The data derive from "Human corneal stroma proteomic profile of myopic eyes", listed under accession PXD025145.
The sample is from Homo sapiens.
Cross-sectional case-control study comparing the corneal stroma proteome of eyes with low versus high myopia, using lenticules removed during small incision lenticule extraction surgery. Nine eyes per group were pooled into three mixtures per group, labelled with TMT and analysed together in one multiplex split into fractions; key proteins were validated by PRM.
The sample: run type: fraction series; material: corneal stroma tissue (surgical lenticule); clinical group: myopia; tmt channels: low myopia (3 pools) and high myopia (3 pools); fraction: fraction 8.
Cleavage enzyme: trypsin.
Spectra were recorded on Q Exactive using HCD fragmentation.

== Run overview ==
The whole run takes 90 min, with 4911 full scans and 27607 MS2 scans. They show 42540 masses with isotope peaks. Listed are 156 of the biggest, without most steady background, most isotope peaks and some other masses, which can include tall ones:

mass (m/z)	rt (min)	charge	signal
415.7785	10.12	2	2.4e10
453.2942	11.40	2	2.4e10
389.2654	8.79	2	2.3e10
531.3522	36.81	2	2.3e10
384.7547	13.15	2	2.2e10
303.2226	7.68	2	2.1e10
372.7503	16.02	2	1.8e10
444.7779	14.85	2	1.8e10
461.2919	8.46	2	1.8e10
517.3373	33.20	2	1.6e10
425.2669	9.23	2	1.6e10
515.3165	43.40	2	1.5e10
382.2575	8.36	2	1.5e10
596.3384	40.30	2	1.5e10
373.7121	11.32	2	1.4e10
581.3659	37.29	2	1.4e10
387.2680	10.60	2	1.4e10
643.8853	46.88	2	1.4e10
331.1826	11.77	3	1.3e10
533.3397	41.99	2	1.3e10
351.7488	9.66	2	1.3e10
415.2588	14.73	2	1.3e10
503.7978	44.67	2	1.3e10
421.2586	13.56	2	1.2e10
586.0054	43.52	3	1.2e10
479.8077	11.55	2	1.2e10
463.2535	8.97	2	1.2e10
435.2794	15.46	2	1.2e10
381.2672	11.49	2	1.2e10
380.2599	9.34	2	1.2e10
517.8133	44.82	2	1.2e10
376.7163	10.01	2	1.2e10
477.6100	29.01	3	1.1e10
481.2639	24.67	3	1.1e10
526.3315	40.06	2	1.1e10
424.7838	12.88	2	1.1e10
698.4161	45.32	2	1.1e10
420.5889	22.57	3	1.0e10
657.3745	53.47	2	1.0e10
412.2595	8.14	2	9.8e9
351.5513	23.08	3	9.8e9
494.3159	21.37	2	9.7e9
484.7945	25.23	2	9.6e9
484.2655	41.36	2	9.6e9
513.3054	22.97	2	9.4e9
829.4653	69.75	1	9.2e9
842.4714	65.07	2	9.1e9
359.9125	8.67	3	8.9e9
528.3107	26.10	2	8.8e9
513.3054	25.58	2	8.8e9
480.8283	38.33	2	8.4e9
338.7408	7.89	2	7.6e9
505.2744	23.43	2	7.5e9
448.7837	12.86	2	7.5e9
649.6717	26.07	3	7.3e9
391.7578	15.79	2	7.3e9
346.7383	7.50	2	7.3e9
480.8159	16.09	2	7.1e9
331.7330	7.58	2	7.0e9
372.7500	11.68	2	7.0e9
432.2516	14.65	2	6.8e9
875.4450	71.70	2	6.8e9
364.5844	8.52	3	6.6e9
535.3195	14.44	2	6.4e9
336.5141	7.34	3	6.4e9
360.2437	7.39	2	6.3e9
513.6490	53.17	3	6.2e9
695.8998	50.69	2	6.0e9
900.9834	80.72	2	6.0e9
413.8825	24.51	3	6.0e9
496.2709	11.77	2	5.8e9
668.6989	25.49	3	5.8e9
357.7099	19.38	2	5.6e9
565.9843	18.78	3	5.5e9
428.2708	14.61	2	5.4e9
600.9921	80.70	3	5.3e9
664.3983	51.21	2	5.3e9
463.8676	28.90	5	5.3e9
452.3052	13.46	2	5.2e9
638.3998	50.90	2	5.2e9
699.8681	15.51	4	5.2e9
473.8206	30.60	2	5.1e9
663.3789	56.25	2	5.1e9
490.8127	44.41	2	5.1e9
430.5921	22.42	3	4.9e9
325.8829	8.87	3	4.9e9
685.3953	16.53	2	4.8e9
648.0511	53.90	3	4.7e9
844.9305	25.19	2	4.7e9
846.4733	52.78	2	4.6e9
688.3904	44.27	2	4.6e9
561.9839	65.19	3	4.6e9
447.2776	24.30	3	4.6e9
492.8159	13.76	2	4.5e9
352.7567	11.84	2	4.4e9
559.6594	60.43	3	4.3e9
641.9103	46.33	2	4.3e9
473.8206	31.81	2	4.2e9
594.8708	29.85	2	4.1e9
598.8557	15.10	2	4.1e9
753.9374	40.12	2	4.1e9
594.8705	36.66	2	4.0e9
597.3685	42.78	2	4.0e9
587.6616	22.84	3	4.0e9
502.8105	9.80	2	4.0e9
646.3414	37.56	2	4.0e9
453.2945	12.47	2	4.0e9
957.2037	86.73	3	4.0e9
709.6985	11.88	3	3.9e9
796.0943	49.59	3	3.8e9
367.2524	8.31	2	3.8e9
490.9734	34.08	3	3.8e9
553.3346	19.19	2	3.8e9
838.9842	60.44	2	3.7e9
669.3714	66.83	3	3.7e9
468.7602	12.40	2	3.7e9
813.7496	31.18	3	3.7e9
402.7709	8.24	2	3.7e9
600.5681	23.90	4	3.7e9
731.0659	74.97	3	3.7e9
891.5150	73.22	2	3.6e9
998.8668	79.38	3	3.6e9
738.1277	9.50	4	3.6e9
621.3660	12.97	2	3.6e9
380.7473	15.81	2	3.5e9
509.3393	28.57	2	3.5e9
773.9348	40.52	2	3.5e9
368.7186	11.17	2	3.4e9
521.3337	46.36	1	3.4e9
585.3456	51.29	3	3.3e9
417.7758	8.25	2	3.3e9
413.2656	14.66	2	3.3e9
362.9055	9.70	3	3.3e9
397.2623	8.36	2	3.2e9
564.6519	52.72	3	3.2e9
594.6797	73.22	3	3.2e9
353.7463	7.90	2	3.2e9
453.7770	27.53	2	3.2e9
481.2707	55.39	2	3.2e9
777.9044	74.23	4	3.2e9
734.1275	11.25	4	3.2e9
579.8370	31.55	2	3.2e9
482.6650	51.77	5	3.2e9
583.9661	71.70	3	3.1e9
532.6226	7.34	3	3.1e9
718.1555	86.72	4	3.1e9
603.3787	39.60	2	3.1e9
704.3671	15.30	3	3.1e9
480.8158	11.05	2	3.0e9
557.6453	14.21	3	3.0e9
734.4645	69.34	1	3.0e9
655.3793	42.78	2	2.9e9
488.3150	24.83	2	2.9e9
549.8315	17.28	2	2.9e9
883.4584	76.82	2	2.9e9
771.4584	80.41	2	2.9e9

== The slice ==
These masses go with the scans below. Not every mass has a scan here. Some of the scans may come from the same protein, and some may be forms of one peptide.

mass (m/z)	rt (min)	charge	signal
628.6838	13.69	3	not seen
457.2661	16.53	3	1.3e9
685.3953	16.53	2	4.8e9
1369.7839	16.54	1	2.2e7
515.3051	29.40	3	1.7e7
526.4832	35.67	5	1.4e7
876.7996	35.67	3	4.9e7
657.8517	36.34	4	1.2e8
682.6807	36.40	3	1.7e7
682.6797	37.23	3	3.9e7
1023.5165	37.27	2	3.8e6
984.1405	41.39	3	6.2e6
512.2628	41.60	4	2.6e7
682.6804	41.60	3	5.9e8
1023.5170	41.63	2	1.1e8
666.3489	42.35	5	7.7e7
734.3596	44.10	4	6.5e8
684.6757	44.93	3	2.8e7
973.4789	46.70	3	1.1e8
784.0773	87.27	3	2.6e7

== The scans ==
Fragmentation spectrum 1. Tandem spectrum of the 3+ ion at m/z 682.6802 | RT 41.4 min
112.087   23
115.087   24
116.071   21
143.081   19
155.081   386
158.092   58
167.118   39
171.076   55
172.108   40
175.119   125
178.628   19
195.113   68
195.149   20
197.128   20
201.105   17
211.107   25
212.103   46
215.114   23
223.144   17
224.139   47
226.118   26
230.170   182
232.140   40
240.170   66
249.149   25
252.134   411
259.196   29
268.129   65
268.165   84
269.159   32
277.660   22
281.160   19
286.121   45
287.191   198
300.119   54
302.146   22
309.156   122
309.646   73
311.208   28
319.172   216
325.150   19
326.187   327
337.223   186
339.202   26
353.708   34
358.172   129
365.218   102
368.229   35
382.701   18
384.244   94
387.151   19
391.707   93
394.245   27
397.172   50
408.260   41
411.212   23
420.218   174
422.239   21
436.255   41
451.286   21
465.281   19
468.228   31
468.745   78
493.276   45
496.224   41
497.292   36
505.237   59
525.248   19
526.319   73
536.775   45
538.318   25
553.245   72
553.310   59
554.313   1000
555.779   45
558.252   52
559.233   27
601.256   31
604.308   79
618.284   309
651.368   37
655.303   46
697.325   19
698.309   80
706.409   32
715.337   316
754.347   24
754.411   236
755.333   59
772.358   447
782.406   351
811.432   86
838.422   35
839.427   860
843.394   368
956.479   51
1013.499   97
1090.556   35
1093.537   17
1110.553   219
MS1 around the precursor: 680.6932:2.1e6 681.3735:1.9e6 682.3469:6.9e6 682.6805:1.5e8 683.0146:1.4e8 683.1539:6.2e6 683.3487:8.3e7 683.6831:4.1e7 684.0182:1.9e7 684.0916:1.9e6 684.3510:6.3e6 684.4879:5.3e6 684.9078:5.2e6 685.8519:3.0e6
Ion assignments:
- 175.119: y1
- 232.140: y2
- 319.172: y3
- 505.237: y5
- 618.284: y6
- 309.646: y6^2+
- 715.337: y7
- 358.172: y7^2+
- 772.358: y8
- 843.394: y9
- 956.479: y10
- 1013.499: y11
- 1110.553: y12
- 555.779: y12^2+
- 604.308: y13^2+
- 287.191: b1
- 384.244: b2
- 497.292: b3
- 554.313: b4
- 651.368: b5
- 782.406: b6
- 839.427: b7
- 1090.556: b10
- 158.092: y1-NH3
- 215.114: y2-NH3
- 302.146: y3-NH3
- 601.256: y6-NH3
- 697.325: y7-H2O
- 698.309: y7-NH3
- 754.347: y8-H2O
- 755.333: y8-NH3
- 259.196: a1
- 526.319: a4
- 754.411: a6
- 811.432: a7
- 143.081: internal-P(+15.99)G-CO
- 155.081: internal-GP
- 167.118: internal-PP-CO
- 171.076: internal-P(+15.99)G
- 195.113: internal-PP
- 211.107: internal-PP(+15.99)
- 226.118: internal-AGP
- 252.134: internal-GPP
- 268.129: internal-PP(+15.99)G
- 268.165: internal-PGL
- 286.121: internal-GPM
- 300.119: internal-P(+15.99)GE
- 309.156: internal-GPPG
- 325.150: internal-GPP(+15.99)G
- 339.202: internal-PGLA
- 365.218: internal-PPGL
- 387.151: internal-P(+15.99)GES
- 397.172: internal-PP(+15.99)GE
- 436.255: internal-PPGLA
- 493.276: internal-PPGLAG
- 496.224: internal-PP(+15.99)GPM
- 553.245: internal-PP(+15.99)GPMG
- 112.087: imm. R-NH3
- 230.170: cleaved tag
Possible sequences: {"(+229.16)-GPP(+15.99)GPMGPPGLAGPP(+15.99)GESGR": 0.90}
Protein: Collagen alpha-1(I) chain (COL1A1, P02452)

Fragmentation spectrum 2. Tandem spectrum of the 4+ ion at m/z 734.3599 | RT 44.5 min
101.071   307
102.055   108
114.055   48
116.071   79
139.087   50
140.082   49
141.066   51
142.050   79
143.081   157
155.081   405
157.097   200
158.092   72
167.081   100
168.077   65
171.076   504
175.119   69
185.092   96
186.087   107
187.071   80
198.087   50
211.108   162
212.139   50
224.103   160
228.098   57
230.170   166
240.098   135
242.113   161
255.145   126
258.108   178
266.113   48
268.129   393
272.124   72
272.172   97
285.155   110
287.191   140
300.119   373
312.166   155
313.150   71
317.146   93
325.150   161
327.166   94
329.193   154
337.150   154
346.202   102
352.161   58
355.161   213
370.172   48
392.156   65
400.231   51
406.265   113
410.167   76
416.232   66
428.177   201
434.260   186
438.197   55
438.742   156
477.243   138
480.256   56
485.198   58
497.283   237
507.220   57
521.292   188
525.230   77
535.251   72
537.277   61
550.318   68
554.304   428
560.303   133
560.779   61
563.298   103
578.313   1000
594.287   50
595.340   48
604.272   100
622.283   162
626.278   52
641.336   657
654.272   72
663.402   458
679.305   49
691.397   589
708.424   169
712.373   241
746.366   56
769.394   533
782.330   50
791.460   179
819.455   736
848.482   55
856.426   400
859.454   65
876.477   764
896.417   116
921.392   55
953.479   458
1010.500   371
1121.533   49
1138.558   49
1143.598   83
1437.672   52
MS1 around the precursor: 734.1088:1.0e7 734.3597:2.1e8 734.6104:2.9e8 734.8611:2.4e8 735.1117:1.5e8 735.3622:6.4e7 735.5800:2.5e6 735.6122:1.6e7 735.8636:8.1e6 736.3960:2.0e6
Ion assignments:
- 175.119: y1
- 272.172: y2
- 329.193: y3
- 400.231: y4
- 497.283: y5
- 554.304: y6
- 641.336: y7
- 712.373: y8
- 769.394: y9
- 856.426: y10
- 953.479: y11
- 477.243: y11^2+
- 1010.500: y12
- 1138.558: y13
- 1437.672: y16
- 896.417: y20^2+
- 287.191: b1
- 434.260: b2
- 521.292: b3
- 578.313: b4
- 691.397: b5
- 819.455: b6
- 876.477: b7
- 1143.598: b10
- 158.092: y1-NH3
- 255.145: y2-NH3
- 312.166: y3-NH3
- 480.256: y5-NH3
- 537.277: y6-NH3
- 1121.533: y13-NH3
- 560.779: y13-H2O^2+
- 560.303: b4-H2O
- 859.454: b7-NH3
- 406.265: a2
- 550.318: a4
- 663.402: a5
- 791.460: a6
- 848.482: a7
- 143.081: internal-P(+15.99)G-CO
- 155.081: internal-GP
- 157.097: internal-PS-CO
- 167.081: internal-PS-H2O
- 171.076: internal-P(+15.99)G
- 185.092: internal-PS
- 186.087: internal-QG
- 187.071: internal-GE
- 211.108: internal-PP(+15.99)
- 224.103: internal-GPS-H2O
- 240.098: internal-EQ-H2O
- 242.113: internal-GPS
- 258.108: internal-EQ
- 268.129: internal-GPP(+15.99)
- 300.119: internal-P(+15.99)GE
- 313.150: internal-PSGA
- 325.150: internal-GPP(+15.99)G
- 355.161: internal-PP(+15.99)GS
- 370.172: internal-QGPS
- 428.177: internal-P(+15.99)GEQ
- 438.197: internal-P(+15.99)GPP(+15.99)G
- 485.198: internal-P(+15.99)GEQG
- 525.230: internal-P(+15.99)GPP(+15.99)GS
- 535.251: internal-PP(+15.99)GPP(+15.99)G
- 101.071: imm. Q
- 102.055: imm. E
- 230.170: cleaved tag
Possible sequences: {"(+229.16)-GFSGLQGPP(+15.99)GPP(+15.99)GSP(+15.99)GEQGPSGASGPAGPR": 0.65}
Protein: Collagen alpha-1(I) chain (COL1A1, P02452), if the peptide is right

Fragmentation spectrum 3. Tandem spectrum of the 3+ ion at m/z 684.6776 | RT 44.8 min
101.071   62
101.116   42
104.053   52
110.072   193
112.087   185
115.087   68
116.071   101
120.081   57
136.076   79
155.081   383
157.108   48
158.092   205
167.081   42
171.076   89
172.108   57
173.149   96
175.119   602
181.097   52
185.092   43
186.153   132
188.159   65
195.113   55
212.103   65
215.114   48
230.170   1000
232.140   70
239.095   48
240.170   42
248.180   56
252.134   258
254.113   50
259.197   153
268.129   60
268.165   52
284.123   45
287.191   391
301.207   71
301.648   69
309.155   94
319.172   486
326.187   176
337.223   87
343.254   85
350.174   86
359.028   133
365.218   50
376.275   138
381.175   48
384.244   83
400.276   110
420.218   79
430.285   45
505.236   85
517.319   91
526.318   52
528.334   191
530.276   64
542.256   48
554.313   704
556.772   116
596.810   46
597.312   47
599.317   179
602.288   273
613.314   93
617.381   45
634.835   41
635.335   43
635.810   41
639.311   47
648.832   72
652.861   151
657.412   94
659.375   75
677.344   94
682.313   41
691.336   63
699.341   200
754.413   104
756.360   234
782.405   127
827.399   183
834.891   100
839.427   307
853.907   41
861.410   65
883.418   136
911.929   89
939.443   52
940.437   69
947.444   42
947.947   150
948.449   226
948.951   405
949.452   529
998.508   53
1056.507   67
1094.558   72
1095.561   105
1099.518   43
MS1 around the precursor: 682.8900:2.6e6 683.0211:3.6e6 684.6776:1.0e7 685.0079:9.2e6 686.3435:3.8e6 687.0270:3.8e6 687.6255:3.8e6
Ion assignments: none
Possible sequences: unknown

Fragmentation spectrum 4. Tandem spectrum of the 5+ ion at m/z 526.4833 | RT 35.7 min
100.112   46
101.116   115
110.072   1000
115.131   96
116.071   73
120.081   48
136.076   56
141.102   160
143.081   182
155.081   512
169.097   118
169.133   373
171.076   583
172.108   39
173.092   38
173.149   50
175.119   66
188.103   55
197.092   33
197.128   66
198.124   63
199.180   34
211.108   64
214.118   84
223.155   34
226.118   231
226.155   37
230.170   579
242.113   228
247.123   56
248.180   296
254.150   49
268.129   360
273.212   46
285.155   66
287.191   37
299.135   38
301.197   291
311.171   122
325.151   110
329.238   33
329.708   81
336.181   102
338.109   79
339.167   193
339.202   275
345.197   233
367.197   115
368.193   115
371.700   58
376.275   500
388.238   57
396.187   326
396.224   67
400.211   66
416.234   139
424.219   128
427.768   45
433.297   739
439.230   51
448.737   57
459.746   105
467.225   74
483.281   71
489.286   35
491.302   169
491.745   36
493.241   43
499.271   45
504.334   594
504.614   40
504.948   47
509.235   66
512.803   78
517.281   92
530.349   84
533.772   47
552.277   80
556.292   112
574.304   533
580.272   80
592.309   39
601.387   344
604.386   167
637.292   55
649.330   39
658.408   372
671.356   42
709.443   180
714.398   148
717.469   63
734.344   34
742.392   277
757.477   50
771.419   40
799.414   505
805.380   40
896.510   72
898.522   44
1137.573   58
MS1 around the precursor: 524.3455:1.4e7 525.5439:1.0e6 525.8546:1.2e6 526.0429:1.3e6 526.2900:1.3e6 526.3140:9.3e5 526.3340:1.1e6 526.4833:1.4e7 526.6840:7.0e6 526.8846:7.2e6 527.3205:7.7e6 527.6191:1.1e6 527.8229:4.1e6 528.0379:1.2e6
Ion assignments:
- 376.275: y1
- 287.191: b1
- 416.234: b2
- 517.281: b3
- 574.304: b4
- 671.356: b5
- 742.392: b6
- 799.414: b7
- 499.271: b3-H2O
- 556.292: b4-H2O
- 388.238: a2
- 489.286: a3
- 714.398: a6
- 771.419: a7
- 230.170: cleaved tag
Possible sequences: {"(+229.16)-GETGPAGRPGEVGPPGPPGPAGEK(+229.16) isolated at M+2": 0.70}
Protein: Collagen alpha-1(I) chain (COL1A1, P02452), if the peptide is right

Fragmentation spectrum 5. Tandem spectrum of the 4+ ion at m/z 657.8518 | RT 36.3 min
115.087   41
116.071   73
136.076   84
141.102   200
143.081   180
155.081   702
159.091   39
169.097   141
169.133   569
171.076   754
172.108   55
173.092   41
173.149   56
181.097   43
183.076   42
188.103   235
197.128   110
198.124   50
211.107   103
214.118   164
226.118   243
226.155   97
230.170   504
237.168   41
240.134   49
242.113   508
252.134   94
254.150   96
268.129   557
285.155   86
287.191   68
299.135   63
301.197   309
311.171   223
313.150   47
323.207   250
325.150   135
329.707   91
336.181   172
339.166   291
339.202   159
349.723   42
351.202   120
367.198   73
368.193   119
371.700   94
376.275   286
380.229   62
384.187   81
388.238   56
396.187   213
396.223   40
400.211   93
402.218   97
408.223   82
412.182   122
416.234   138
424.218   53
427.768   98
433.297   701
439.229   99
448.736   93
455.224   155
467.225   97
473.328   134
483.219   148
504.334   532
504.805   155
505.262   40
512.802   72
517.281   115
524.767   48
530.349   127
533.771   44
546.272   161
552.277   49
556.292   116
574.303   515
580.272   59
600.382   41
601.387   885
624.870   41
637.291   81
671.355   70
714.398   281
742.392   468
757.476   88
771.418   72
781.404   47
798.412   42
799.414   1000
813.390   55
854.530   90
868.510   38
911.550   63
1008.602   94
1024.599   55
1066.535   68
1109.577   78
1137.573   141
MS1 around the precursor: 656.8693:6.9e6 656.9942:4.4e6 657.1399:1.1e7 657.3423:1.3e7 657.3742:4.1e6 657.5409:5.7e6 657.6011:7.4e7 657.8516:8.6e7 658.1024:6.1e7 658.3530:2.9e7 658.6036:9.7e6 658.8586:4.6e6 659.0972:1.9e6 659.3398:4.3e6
Ion assignments:
- 376.275: y1
- 287.191: b1
- 416.234: b2
- 517.281: b3
- 574.303: b4
- 671.355: b5
- 742.392: b6
- 799.414: b7
- 556.292: b4-H2O
- 781.404: b7-H2O
- 388.238: a2
- 714.398: a6
- 771.418: a7
- 230.170: cleaved tag
Possible sequences: {"(+229.16)-GETGPAGRPGEVGPPGPPGPAGEK(+229.16) isolated at M+2": 0.70}
Protein: Collagen alpha-1(I) chain (COL1A1, P02452), if the peptide is right

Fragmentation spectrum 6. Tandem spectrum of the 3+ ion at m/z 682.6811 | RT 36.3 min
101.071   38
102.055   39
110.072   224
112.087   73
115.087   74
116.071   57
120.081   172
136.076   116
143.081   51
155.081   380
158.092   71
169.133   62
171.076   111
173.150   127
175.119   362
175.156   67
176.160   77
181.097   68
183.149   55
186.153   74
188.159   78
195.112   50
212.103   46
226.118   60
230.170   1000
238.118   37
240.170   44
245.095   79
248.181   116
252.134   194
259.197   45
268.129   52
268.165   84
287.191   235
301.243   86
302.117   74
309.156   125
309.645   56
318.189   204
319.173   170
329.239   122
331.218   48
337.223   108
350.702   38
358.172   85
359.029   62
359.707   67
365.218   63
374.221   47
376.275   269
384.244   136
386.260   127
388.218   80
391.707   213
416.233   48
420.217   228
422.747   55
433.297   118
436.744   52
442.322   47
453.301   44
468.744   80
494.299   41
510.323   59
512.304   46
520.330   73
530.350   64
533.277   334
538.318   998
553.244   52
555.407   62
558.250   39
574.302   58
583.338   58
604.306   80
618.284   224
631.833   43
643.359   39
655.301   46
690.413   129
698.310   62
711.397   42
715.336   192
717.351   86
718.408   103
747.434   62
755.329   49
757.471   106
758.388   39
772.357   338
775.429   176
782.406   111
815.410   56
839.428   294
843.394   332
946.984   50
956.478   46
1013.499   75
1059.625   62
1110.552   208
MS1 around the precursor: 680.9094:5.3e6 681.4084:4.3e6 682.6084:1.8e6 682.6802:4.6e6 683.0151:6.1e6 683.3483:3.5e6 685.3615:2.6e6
Same precursor as scan 1, but 5 min earlier. A modification may sit on another residue here, which would move the fragments between the two sites. Recurring here: scan 1's y7, y7^2+, y8, y9, y10, y11, y12 and y13^2+.
Ion assignments:
- 175.119: y1
- 319.173: y3
- 618.284: y6
- 309.645: y6^2+
- 715.336: y7
- 358.172: y7^2+
- 772.357: y8
- 843.394: y9
- 956.478: y10
- 1013.499: y11
- 1110.552: y12
- 604.306: y13^2+
- 287.191: b1
- 384.244: b2
- 538.318: b4
- 782.406: b6
- 839.428: b7
- 158.092: y1-NH3
- 698.310: y7-NH3
- 755.329: y8-NH3
- 718.408: b6-CH4SO
- 775.429: b7-CH4SO
- 259.197: a1
- 453.301: a3
- 510.323: a4
- 226.118: internal-AGP
- 252.134: internal-PPG
- 268.129: internal-GPP(+15.99)
- 268.165: internal-PGL
- 302.117: internal-GPM(+15.99)
- 309.156: internal-GPPG
- 365.218: internal-PPGL
- 553.244: internal-PPGPM(+15.99)G
- 102.055: imm. E
- 112.087: imm. R-NH3
- 230.170: cleaved tag
Possible sequences: {"(+229.16)-GPPGPM(+15.99)GPPGLAGPP(+15.99)GESGR": 0.70}
Protein: Collagen alpha-1(I) chain (COL1A1, P02452), if the peptide is right

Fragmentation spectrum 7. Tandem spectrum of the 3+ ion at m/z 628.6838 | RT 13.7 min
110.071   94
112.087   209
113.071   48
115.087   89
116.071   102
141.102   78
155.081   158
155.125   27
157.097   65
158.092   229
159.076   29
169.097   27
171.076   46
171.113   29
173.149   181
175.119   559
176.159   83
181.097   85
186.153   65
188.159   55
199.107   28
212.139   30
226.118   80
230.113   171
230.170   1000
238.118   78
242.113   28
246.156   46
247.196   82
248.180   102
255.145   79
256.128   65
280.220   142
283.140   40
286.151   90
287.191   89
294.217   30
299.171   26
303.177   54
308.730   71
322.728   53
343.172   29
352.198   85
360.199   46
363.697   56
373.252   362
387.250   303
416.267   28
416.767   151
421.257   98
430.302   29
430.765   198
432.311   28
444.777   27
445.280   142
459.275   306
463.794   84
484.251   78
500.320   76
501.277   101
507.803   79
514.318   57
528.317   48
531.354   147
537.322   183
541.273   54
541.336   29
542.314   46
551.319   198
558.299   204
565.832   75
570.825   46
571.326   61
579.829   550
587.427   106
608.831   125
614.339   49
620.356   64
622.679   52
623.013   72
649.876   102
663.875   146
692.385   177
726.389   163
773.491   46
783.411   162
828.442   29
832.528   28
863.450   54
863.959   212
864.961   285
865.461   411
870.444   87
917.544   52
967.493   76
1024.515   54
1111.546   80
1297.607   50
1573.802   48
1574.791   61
Ion assignments:
- 175.119: y1
- 246.156: y2
- 303.177: y3
- 501.277: y5
- 558.299: y6
- 726.389: y8
- 363.697: y8^2+
- 783.411: y9
- 870.444: y10
- 967.493: y11
- 484.251: y11^2+
- 1024.515: y12
- 1111.546: y13
- 1297.607: y15
- 587.427: b1
- 294.217: b1^2+
- 322.728: b2^2+
- 773.491: b3
- 387.250: b3^2+
- 430.765: b4^2+
- 917.544: b5
- 459.275: b5^2+
- 507.803: b6^2+
- 551.319: b7^2+
- 579.829: b8^2+
- 663.875: b10^2+
- 692.385: b11^2+
- 158.092: y1-NH3
- 286.151: y3-NH3
- 541.273: y6-NH3
- 542.314: b7-H2O^2+
- 570.825: b8-H2O^2+
- 622.679: p-H2O^3+
- 623.013: p-NH3^3+
- 141.102: internal-PA-CO
- 155.081: internal-GP
- 159.076: internal-TG
- 169.097: internal-PA
- 171.113: internal-PT-CO
- 181.097: internal-PT-H2O
- 199.107: internal-PT
- 226.118: internal-GPA
- 230.113: internal-TGA
- 238.118: internal-GPT-H2O
- 242.113: internal-SGP
- 256.128: internal-GPT
- 283.140: internal-GPAG
- 112.087: imm. R-NH3
- 230.170: cleaved tag
- 571.326: b8-H2O^2+ iso1
Possible sequences: {"(+229.16)-K(+229.16)GESGPSGPAGPTGAR": 0.99}
Protein: Collagen alpha-1(I) chain (COL1A1, P02452)

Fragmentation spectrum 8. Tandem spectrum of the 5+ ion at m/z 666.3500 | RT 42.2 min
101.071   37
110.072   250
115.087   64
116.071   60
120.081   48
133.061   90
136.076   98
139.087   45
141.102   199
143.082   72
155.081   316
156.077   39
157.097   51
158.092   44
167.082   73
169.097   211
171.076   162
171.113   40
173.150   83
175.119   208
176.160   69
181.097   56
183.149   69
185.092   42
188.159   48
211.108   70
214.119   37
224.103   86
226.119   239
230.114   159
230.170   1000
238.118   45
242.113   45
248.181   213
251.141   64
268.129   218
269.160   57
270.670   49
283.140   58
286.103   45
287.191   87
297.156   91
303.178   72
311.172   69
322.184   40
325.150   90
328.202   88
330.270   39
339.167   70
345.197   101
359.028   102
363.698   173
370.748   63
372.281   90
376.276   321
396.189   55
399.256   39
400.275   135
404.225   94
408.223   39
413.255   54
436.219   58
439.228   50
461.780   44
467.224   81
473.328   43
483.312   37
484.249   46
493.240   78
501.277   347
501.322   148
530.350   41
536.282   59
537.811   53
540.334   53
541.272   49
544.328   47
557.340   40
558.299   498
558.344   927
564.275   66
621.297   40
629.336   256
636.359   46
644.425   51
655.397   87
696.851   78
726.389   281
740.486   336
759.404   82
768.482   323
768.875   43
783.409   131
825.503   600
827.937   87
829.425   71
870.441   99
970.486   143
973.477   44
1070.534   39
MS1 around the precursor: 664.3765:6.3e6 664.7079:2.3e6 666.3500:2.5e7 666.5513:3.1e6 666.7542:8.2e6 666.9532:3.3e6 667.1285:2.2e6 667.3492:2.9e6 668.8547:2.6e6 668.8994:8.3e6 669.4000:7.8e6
Compared with scan 7, the neutral mass is about 1443.68 Da heavier. Shared peaks include that scan's y3, y5, y6, y8, y8^2+, y9, y10 and y11^2+.
Ion assignments:
- 175.119: y1
- 303.178: y3
- 404.225: y4
- 501.277: y5
- 251.141: y5^2+
- 558.299: y6
- 629.336: y7
- 726.389: y8
- 363.698: y8^2+
- 783.409: y9
- 870.441: y10
- 484.249: y11^2+
- 827.937: y16^2+
- 970.486: y19^2+
- 287.191: b1
- 400.275: b2
- 501.322: b3
- 558.344: b4
- 655.397: b5
- 768.482: b6
- 825.503: b7
- 158.092: y1-NH3
- 541.272: y6-NH3
- 483.312: b3-H2O
- 540.334: b4-H2O
- 372.281: a2
- 473.328: a3
- 530.350: a4
- 740.486: a6
- 141.102: internal-PA-CO
- 143.082: internal-P(+15.99)G-CO
- 155.081: internal-GP
- 157.097: internal-AP(+15.99)-CO
- 169.097: internal-PA
- 171.076: internal-P(+15.99)G
- 171.113: internal-IG
- 185.092: internal-AP(+15.99)
- 211.108: internal-PP(+15.99)
- 226.119: internal-GPA
- 230.114: internal-TGA
- 242.113: internal-GAP(+15.99)
- 268.129: internal-GPP(+15.99)
- 283.140: internal-GPAG
- 286.103: internal-P(+15.99)GD
- 297.156: internal-PAGA
- 325.150: internal-GPP(+15.99)G
- 339.167: internal-P(+15.99)GPA
- 396.189: internal-P(+15.99)GPAG
- 436.219: internal-PP(+15.99)GPA
- 467.224: internal-P(+15.99)GPAGA
- 493.240: internal-PP(+15.99)GPAG
- 544.328: internal-K(+229.16)GE
- 829.425: internal-P(+15.99)GDK(+229.16)GE
- 230.170: cleaved tag
Possible sequences: {"(+229.16)-GLTGPIGPP(+15.99)GPAGAP(+15.99)GDK(+229.16)GESGPSGPAGPTGAR": 0.60}
Protein: Collagen alpha-1(I) chain (COL1A1, P02452), if the peptide is right

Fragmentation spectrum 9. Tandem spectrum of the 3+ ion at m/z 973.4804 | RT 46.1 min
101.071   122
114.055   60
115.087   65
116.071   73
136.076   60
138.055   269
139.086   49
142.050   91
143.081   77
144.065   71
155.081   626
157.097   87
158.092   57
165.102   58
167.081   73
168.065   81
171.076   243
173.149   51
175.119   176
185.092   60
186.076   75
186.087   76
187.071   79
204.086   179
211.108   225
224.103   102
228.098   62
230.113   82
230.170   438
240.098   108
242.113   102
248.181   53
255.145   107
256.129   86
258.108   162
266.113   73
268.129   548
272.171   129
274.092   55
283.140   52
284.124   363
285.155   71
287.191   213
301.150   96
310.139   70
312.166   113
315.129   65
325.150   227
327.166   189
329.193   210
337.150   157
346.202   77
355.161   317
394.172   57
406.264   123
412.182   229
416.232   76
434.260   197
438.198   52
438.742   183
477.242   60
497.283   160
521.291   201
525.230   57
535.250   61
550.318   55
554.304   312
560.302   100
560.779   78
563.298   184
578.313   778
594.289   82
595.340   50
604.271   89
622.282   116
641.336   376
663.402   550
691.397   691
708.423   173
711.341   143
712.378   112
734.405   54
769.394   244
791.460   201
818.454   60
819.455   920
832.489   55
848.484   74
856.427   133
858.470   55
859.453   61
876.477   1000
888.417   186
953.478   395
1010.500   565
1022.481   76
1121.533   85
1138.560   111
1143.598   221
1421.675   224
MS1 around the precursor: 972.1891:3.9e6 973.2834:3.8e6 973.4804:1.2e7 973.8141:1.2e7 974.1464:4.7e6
Ion assignments:
- 175.119: y1
- 272.171: y2
- 329.193: y3
- 165.102: y3^2+
- 497.283: y5
- 554.304: y6
- 641.336: y7
- 712.378: y8
- 769.394: y9
- 856.427: y10
- 953.478: y11
- 477.242: y11^2+
- 1010.500: y12
- 1138.560: y13
- 1421.675: y16
- 711.341: y16^2+
- 888.417: y20^2+
- 287.191: b1
- 434.260: b2
- 521.291: b3
- 578.313: b4
- 691.397: b5
- 819.455: b6
- 876.477: b7
- 1143.598: b10
- 158.092: y1-NH3
- 255.145: y2-NH3
- 312.166: y3-NH3
- 1121.533: y13-NH3
- 560.779: y13-H2O^2+
- 560.302: b4-H2O
- 858.470: b7-H2O
- 859.453: b7-NH3
- 406.264: a2
- 550.318: a4
- 663.402: a5
- 791.460: a6
- 848.484: a7
- 143.081: internal-P(+15.99)G-CO
- 155.081: internal-GP
- 157.097: internal-SP-CO
- 167.081: internal-SP-H2O
- 171.076: internal-P(+15.99)G
- 185.092: internal-SP
- 186.087: internal-QG
- 187.071: internal-GE
- 211.108: internal-PP(+15.99)
- 224.103: internal-GSP-H2O
- 230.113: internal-EQ-CO
- 240.098: internal-EQ-H2O
- 242.113: internal-GSP
- 258.108: internal-EQ
- 266.113: internal-PGE-H2O
- 268.129: internal-GPP(+15.99)
- 283.140: internal-QGP
- 284.124: internal-PGE
- 315.129: internal-GEQ
- 325.150: internal-GPP(+15.99)G
- 355.161: internal-PP(+15.99)GS
- 412.182: internal-PGEQ
- 438.198: internal-P(+15.99)GPP(+15.99)G
- 525.230: internal-P(+15.99)GPP(+15.99)GS
- 535.250: internal-PP(+15.99)GPP(+15.99)G
- 101.071: imm. Q
- 230.170: cleaved tag
Possible sequences: {"(+229.16)-GFSGLQGPP(+15.99)GPP(+15.99)GSPGEQGPSGASGPAGPR": 0.65}
Protein: Collagen alpha-1(I) chain (COL1A1, P02452), if the peptide is right

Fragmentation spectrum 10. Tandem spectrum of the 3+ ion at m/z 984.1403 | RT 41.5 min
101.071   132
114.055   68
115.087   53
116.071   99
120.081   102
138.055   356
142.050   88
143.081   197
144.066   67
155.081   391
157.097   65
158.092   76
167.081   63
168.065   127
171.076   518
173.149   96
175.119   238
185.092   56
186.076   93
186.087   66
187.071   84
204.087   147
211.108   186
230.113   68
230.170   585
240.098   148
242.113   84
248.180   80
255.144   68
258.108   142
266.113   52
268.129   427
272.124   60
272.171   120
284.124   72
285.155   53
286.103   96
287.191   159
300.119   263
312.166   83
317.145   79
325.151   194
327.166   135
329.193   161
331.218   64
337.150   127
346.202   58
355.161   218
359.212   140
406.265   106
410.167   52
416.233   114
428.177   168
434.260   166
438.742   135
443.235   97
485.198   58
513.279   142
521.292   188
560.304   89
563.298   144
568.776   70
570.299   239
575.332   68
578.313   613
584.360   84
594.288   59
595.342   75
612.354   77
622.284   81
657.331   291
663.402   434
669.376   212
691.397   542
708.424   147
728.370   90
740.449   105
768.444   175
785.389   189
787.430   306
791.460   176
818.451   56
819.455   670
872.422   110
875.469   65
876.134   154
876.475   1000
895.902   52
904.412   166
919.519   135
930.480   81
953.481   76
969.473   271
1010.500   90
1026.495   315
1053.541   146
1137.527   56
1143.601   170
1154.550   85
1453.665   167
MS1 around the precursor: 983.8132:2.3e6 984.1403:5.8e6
Ion assignments:
- 175.119: y1
- 272.171: y2
- 329.193: y3
- 513.279: y5
- 570.299: y6
- 657.331: y7
- 728.370: y8
- 785.389: y9
- 872.422: y10
- 969.473: y11
- 1026.495: y12
- 1154.550: y13
- 1453.665: y16
- 904.412: y20^2+
- 287.191: b1
- 434.260: b2
- 521.292: b3
- 578.313: b4
- 691.397: b5
- 819.455: b6
- 876.475: b7
- 1143.601: b10
- 158.092: y1-NH3
- 255.144: y2-NH3
- 312.166: y3-NH3
- 1137.527: y13-NH3
- 568.776: y13-H2O^2+
- 895.902: y20-NH3^2+
- 560.304: b4-H2O
- 406.265: a2
- 663.402: a5
- 791.460: a6
- 143.081: internal-P(+15.99)G-CO
- 155.081: internal-GP
- 157.097: internal-PS-CO
- 167.081: internal-PS-H2O
- 171.076: internal-P(+15.99)G
- 185.092: internal-PS
- 186.087: internal-QG
- 187.071: internal-GE
- 211.108: internal-PP(+15.99)
- 230.113: internal-EQ-CO
- 240.098: internal-EQ-H2O
- 242.113: internal-GPS
- 258.108: internal-EQ
- 268.129: internal-GPP(+15.99)
- 300.119: internal-P(+15.99)GE
- 325.151: internal-GPP(+15.99)G
- 355.161: internal-PP(+15.99)GS
- 428.177: internal-P(+15.99)GEQ
- 485.198: internal-P(+15.99)GEQG
- 101.071: imm. Q
- 120.081: imm. F
- 230.170: cleaved tag
Possible sequences: {"(+229.16)-GFSGLQGPP(+15.99)GPP(+15.99)GSP(+15.99)GEQGPSGASGP(+15.99)AGPR": 0.65}
Protein: Collagen alpha-1(I) chain (COL1A1, P02452), if the peptide is right

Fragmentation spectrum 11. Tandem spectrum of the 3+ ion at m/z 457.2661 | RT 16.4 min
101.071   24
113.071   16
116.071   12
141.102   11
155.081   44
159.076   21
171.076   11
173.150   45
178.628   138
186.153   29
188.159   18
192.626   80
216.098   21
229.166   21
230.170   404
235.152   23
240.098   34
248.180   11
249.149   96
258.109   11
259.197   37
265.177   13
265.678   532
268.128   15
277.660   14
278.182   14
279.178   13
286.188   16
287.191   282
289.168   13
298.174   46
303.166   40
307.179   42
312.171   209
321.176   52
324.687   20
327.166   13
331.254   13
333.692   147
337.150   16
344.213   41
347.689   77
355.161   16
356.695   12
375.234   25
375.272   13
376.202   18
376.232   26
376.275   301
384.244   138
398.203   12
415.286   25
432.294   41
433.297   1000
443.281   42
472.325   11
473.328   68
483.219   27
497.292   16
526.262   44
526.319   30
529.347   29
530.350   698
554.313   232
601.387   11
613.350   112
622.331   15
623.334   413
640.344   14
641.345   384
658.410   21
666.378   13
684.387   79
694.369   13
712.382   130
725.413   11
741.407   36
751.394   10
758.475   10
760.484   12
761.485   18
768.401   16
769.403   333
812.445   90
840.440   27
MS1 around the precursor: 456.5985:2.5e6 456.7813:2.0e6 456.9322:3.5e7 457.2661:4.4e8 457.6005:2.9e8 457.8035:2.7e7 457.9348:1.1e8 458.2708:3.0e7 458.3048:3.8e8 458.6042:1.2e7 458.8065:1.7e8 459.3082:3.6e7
Ion assignments:
- 376.275: y1
- 433.297: y2
- 530.350: y3
- 265.678: y3^2+
- 601.387: y4
- 658.410: y5
- 287.191: b1
- 384.244: b2
- 497.292: b3
- 554.313: b4
- 641.345: b5
- 712.382: b6
- 769.403: b7
- 840.440: b8
- 415.286: y2-H2O
- 623.334: b5-H2O
- 694.369: b6-H2O
- 751.394: b7-H2O
- 259.197: a1
- 526.319: a4
- 613.350: a5
- 684.387: a6
- 741.407: a7
- 812.445: a8
- 155.081: internal-PG
- 159.076: internal-SA
- 171.076: internal-P(+15.99)G
- 216.098: internal-GSA
- 240.098: internal-P(+15.99)GS-H2O
- 258.109: internal-P(+15.99)GS
- 268.128: internal-PP(+15.99)G
- 355.161: internal-PP(+15.99)GS
- 483.219: internal-PP(+15.99)GSAG
- 230.170: cleaved tag
Possible sequences: {"(+229.16)-GPP(+15.99)GSAGAPGK(+229.16)": 0.90}
Protein: Collagen alpha-1(I) chain (COL1A1, P02452)

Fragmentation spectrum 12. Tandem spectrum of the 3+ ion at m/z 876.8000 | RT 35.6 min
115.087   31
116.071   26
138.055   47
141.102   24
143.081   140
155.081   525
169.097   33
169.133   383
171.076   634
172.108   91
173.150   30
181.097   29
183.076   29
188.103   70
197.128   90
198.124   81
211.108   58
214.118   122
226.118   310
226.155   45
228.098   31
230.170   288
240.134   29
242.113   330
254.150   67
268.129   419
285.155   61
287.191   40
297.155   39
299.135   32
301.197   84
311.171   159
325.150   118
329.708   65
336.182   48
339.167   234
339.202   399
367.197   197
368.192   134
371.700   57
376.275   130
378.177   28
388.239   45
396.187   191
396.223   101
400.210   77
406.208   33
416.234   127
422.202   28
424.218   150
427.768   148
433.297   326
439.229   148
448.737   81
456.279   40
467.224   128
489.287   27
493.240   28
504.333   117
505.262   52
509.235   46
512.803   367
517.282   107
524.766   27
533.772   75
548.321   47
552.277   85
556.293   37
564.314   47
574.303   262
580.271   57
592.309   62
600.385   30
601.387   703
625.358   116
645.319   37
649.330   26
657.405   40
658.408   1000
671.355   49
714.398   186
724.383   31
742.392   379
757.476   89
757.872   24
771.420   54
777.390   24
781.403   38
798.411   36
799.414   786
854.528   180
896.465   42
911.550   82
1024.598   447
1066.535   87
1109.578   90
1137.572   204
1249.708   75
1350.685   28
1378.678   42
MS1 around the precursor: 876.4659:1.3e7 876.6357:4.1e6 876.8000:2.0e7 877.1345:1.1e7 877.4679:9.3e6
Ion assignments:
- 376.275: y1
- 287.191: b1
- 416.234: b2
- 517.282: b3
- 574.303: b4
- 671.355: b5
- 742.392: b6
- 799.414: b7
- 556.293: b4-H2O
- 724.383: b6-H2O
- 781.403: b7-H2O
- 388.239: a2
- 489.287: a3
- 714.398: a6
- 771.420: a7
- 230.170: cleaved tag
Possible sequences: {"(+229.16)-GETGPAGRPGEVGPPGPPGPAGEK(+229.16) isolated at M+2": 0.35, "(+229.16)-GETGPAGPRGEVGPPGPPGPAGEK(+229.16) isolated at M+2": 0.05}
The peaks leave doubt about the order of one residue pair.
Protein: Collagen alpha-1(I) chain (COL1A1, P02452), if the peptide is right

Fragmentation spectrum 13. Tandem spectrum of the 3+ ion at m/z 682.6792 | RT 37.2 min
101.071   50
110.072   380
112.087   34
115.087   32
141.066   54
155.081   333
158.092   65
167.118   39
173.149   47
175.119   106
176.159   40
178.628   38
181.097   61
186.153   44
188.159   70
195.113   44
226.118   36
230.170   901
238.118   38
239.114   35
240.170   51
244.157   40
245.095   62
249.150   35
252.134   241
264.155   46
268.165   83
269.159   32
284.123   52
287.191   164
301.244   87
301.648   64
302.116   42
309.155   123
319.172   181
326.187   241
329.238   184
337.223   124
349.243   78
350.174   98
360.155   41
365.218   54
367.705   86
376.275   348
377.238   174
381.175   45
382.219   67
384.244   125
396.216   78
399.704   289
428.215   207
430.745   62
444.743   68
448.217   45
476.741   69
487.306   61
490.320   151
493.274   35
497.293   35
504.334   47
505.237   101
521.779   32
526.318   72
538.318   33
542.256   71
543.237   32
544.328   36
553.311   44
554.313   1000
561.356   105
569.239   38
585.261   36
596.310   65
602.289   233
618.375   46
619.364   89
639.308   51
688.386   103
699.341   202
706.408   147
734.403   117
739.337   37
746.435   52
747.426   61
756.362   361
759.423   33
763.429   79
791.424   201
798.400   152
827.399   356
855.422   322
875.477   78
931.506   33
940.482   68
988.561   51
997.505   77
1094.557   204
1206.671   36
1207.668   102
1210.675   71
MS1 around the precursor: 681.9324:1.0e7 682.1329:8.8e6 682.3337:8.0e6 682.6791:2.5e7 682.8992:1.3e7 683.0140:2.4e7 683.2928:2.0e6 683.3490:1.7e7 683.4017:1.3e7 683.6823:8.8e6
Same precursor as scan 1, but 4 min earlier. A modification may sit on another residue here, which would move the fragments between the two sites. The peaks in common include that scan's b1, b2, b3, b4, y1, y3 and y5.
Ion assignments:
- 175.119: y1
- 319.172: y3
- 448.217: y4
- 505.237: y5
- 602.289: y6
- 301.648: y6^2+
- 699.341: y7
- 350.174: y7^2+
- 756.362: y8
- 827.399: y9
- 940.482: y10
- 997.505: y11
- 1094.557: y12
- 596.310: y13^2+
- 287.191: b1
- 384.244: b2
- 497.293: b3
- 554.313: b4
- 798.400: b6
- 855.422: b7
- 158.092: y1-NH3
- 585.261: y6-NH3
- 739.337: y8-NH3
- 734.403: b6-CH4SO
- 791.424: b7-CH4SO
- 526.318: a4
- 226.118: internal-AGP
- 252.134: internal-GPP
- 268.165: internal-PGL
- 284.123: internal-PGE
- 302.116: internal-GPM(+15.99)
- 309.155: internal-GPPG
- 365.218: internal-PPGL
- 381.175: internal-PPGE
- 493.274: internal-PPGLAG
- 569.239: internal-PP(+15.99)GPM(+15.99)G
- 112.087: imm. R-NH3
- 230.170: cleaved tag
Possible sequences: {"(+229.16)-GPP(+15.99)GPM(+15.99)GPPGLAGPPGESGR": 0.85}
Protein: Collagen alpha-1(I) chain (COL1A1, P02452)

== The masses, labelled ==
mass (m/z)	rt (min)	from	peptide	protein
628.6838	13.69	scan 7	(+229.16)-K(+229.16)GESGPSGPAGPTGAR	COL1A1
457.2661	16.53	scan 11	(+229.16)-GPP(+15.99)GSAGAPGK(+229.16)	COL1A1
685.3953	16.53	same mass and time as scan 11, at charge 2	(+229.16)-GPP(+15.99)GSAGAPGK(+229.16)	COL1A1
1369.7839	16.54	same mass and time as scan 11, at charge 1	(+229.16)-GPP(+15.99)GSAGAPGK(+229.16)	COL1A1
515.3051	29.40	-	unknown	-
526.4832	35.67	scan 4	(+229.16)-GETGPAGRPGEVGPPGPPGPAGEK(+229.16) isolated at M+2 (uncertain)	COL1A1, if the peptide is right
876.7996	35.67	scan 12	(+229.16)-GETGPAGRPGEVGPPGPPGPAGEK(+229.16) isolated at M+2 (only a guess)	COL1A1, if the peptide is right
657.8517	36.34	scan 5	(+229.16)-GETGPAGRPGEVGPPGPPGPAGEK(+229.16) isolated at M+2 (uncertain)	COL1A1, if the peptide is right
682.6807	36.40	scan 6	(+229.16)-GPPGPM(+15.99)GPPGLAGPP(+15.99)GESGR (uncertain)	COL1A1, if the peptide is right
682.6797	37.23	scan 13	(+229.16)-GPP(+15.99)GPM(+15.99)GPPGLAGPPGESGR	COL1A1
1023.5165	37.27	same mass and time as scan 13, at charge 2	(+229.16)-GPP(+15.99)GPM(+15.99)GPPGLAGPPGESGR	COL1A1
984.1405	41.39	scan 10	(+229.16)-GFSGLQGPP(+15.99)GPP(+15.99)GSP(+15.99)GEQGPSGASGP(+15.99)AGPR (uncertain)	COL1A1, if the peptide is right
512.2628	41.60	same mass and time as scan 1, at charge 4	(+229.16)-GPP(+15.99)GPMGPPGLAGPP(+15.99)GESGR	COL1A1
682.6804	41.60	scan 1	(+229.16)-GPP(+15.99)GPMGPPGLAGPP(+15.99)GESGR	COL1A1
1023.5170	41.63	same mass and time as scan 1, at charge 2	(+229.16)-GPP(+15.99)GPMGPPGLAGPP(+15.99)GESGR	COL1A1
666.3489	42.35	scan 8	(+229.16)-GLTGPIGPP(+15.99)GPAGAP(+15.99)GDK(+229.16)GESGPSGPAGPTGAR (uncertain)	COL1A1, if the peptide is right
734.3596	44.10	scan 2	(+229.16)-GFSGLQGPP(+15.99)GPP(+15.99)GSP(+15.99)GEQGPSGASGPAGPR (uncertain)	COL1A1, if the peptide is right
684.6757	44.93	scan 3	unknown	-
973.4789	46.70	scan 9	(+229.16)-GFSGLQGPP(+15.99)GPP(+15.99)GSPGEQGPSGASGPAGPR (uncertain)	COL1A1, if the peptide is right
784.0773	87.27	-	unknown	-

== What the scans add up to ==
- Scans 1, 7, 11 and 13: 3 peptides of Collagen alpha-1(I) chain (COL1A1, P02452). These scans cover residues 781-796, 995-1014 and 1142-1152 of its 1464 residues. Scans 2, 4, 5, 6, 8, 9, 10 and 12 may belong here too.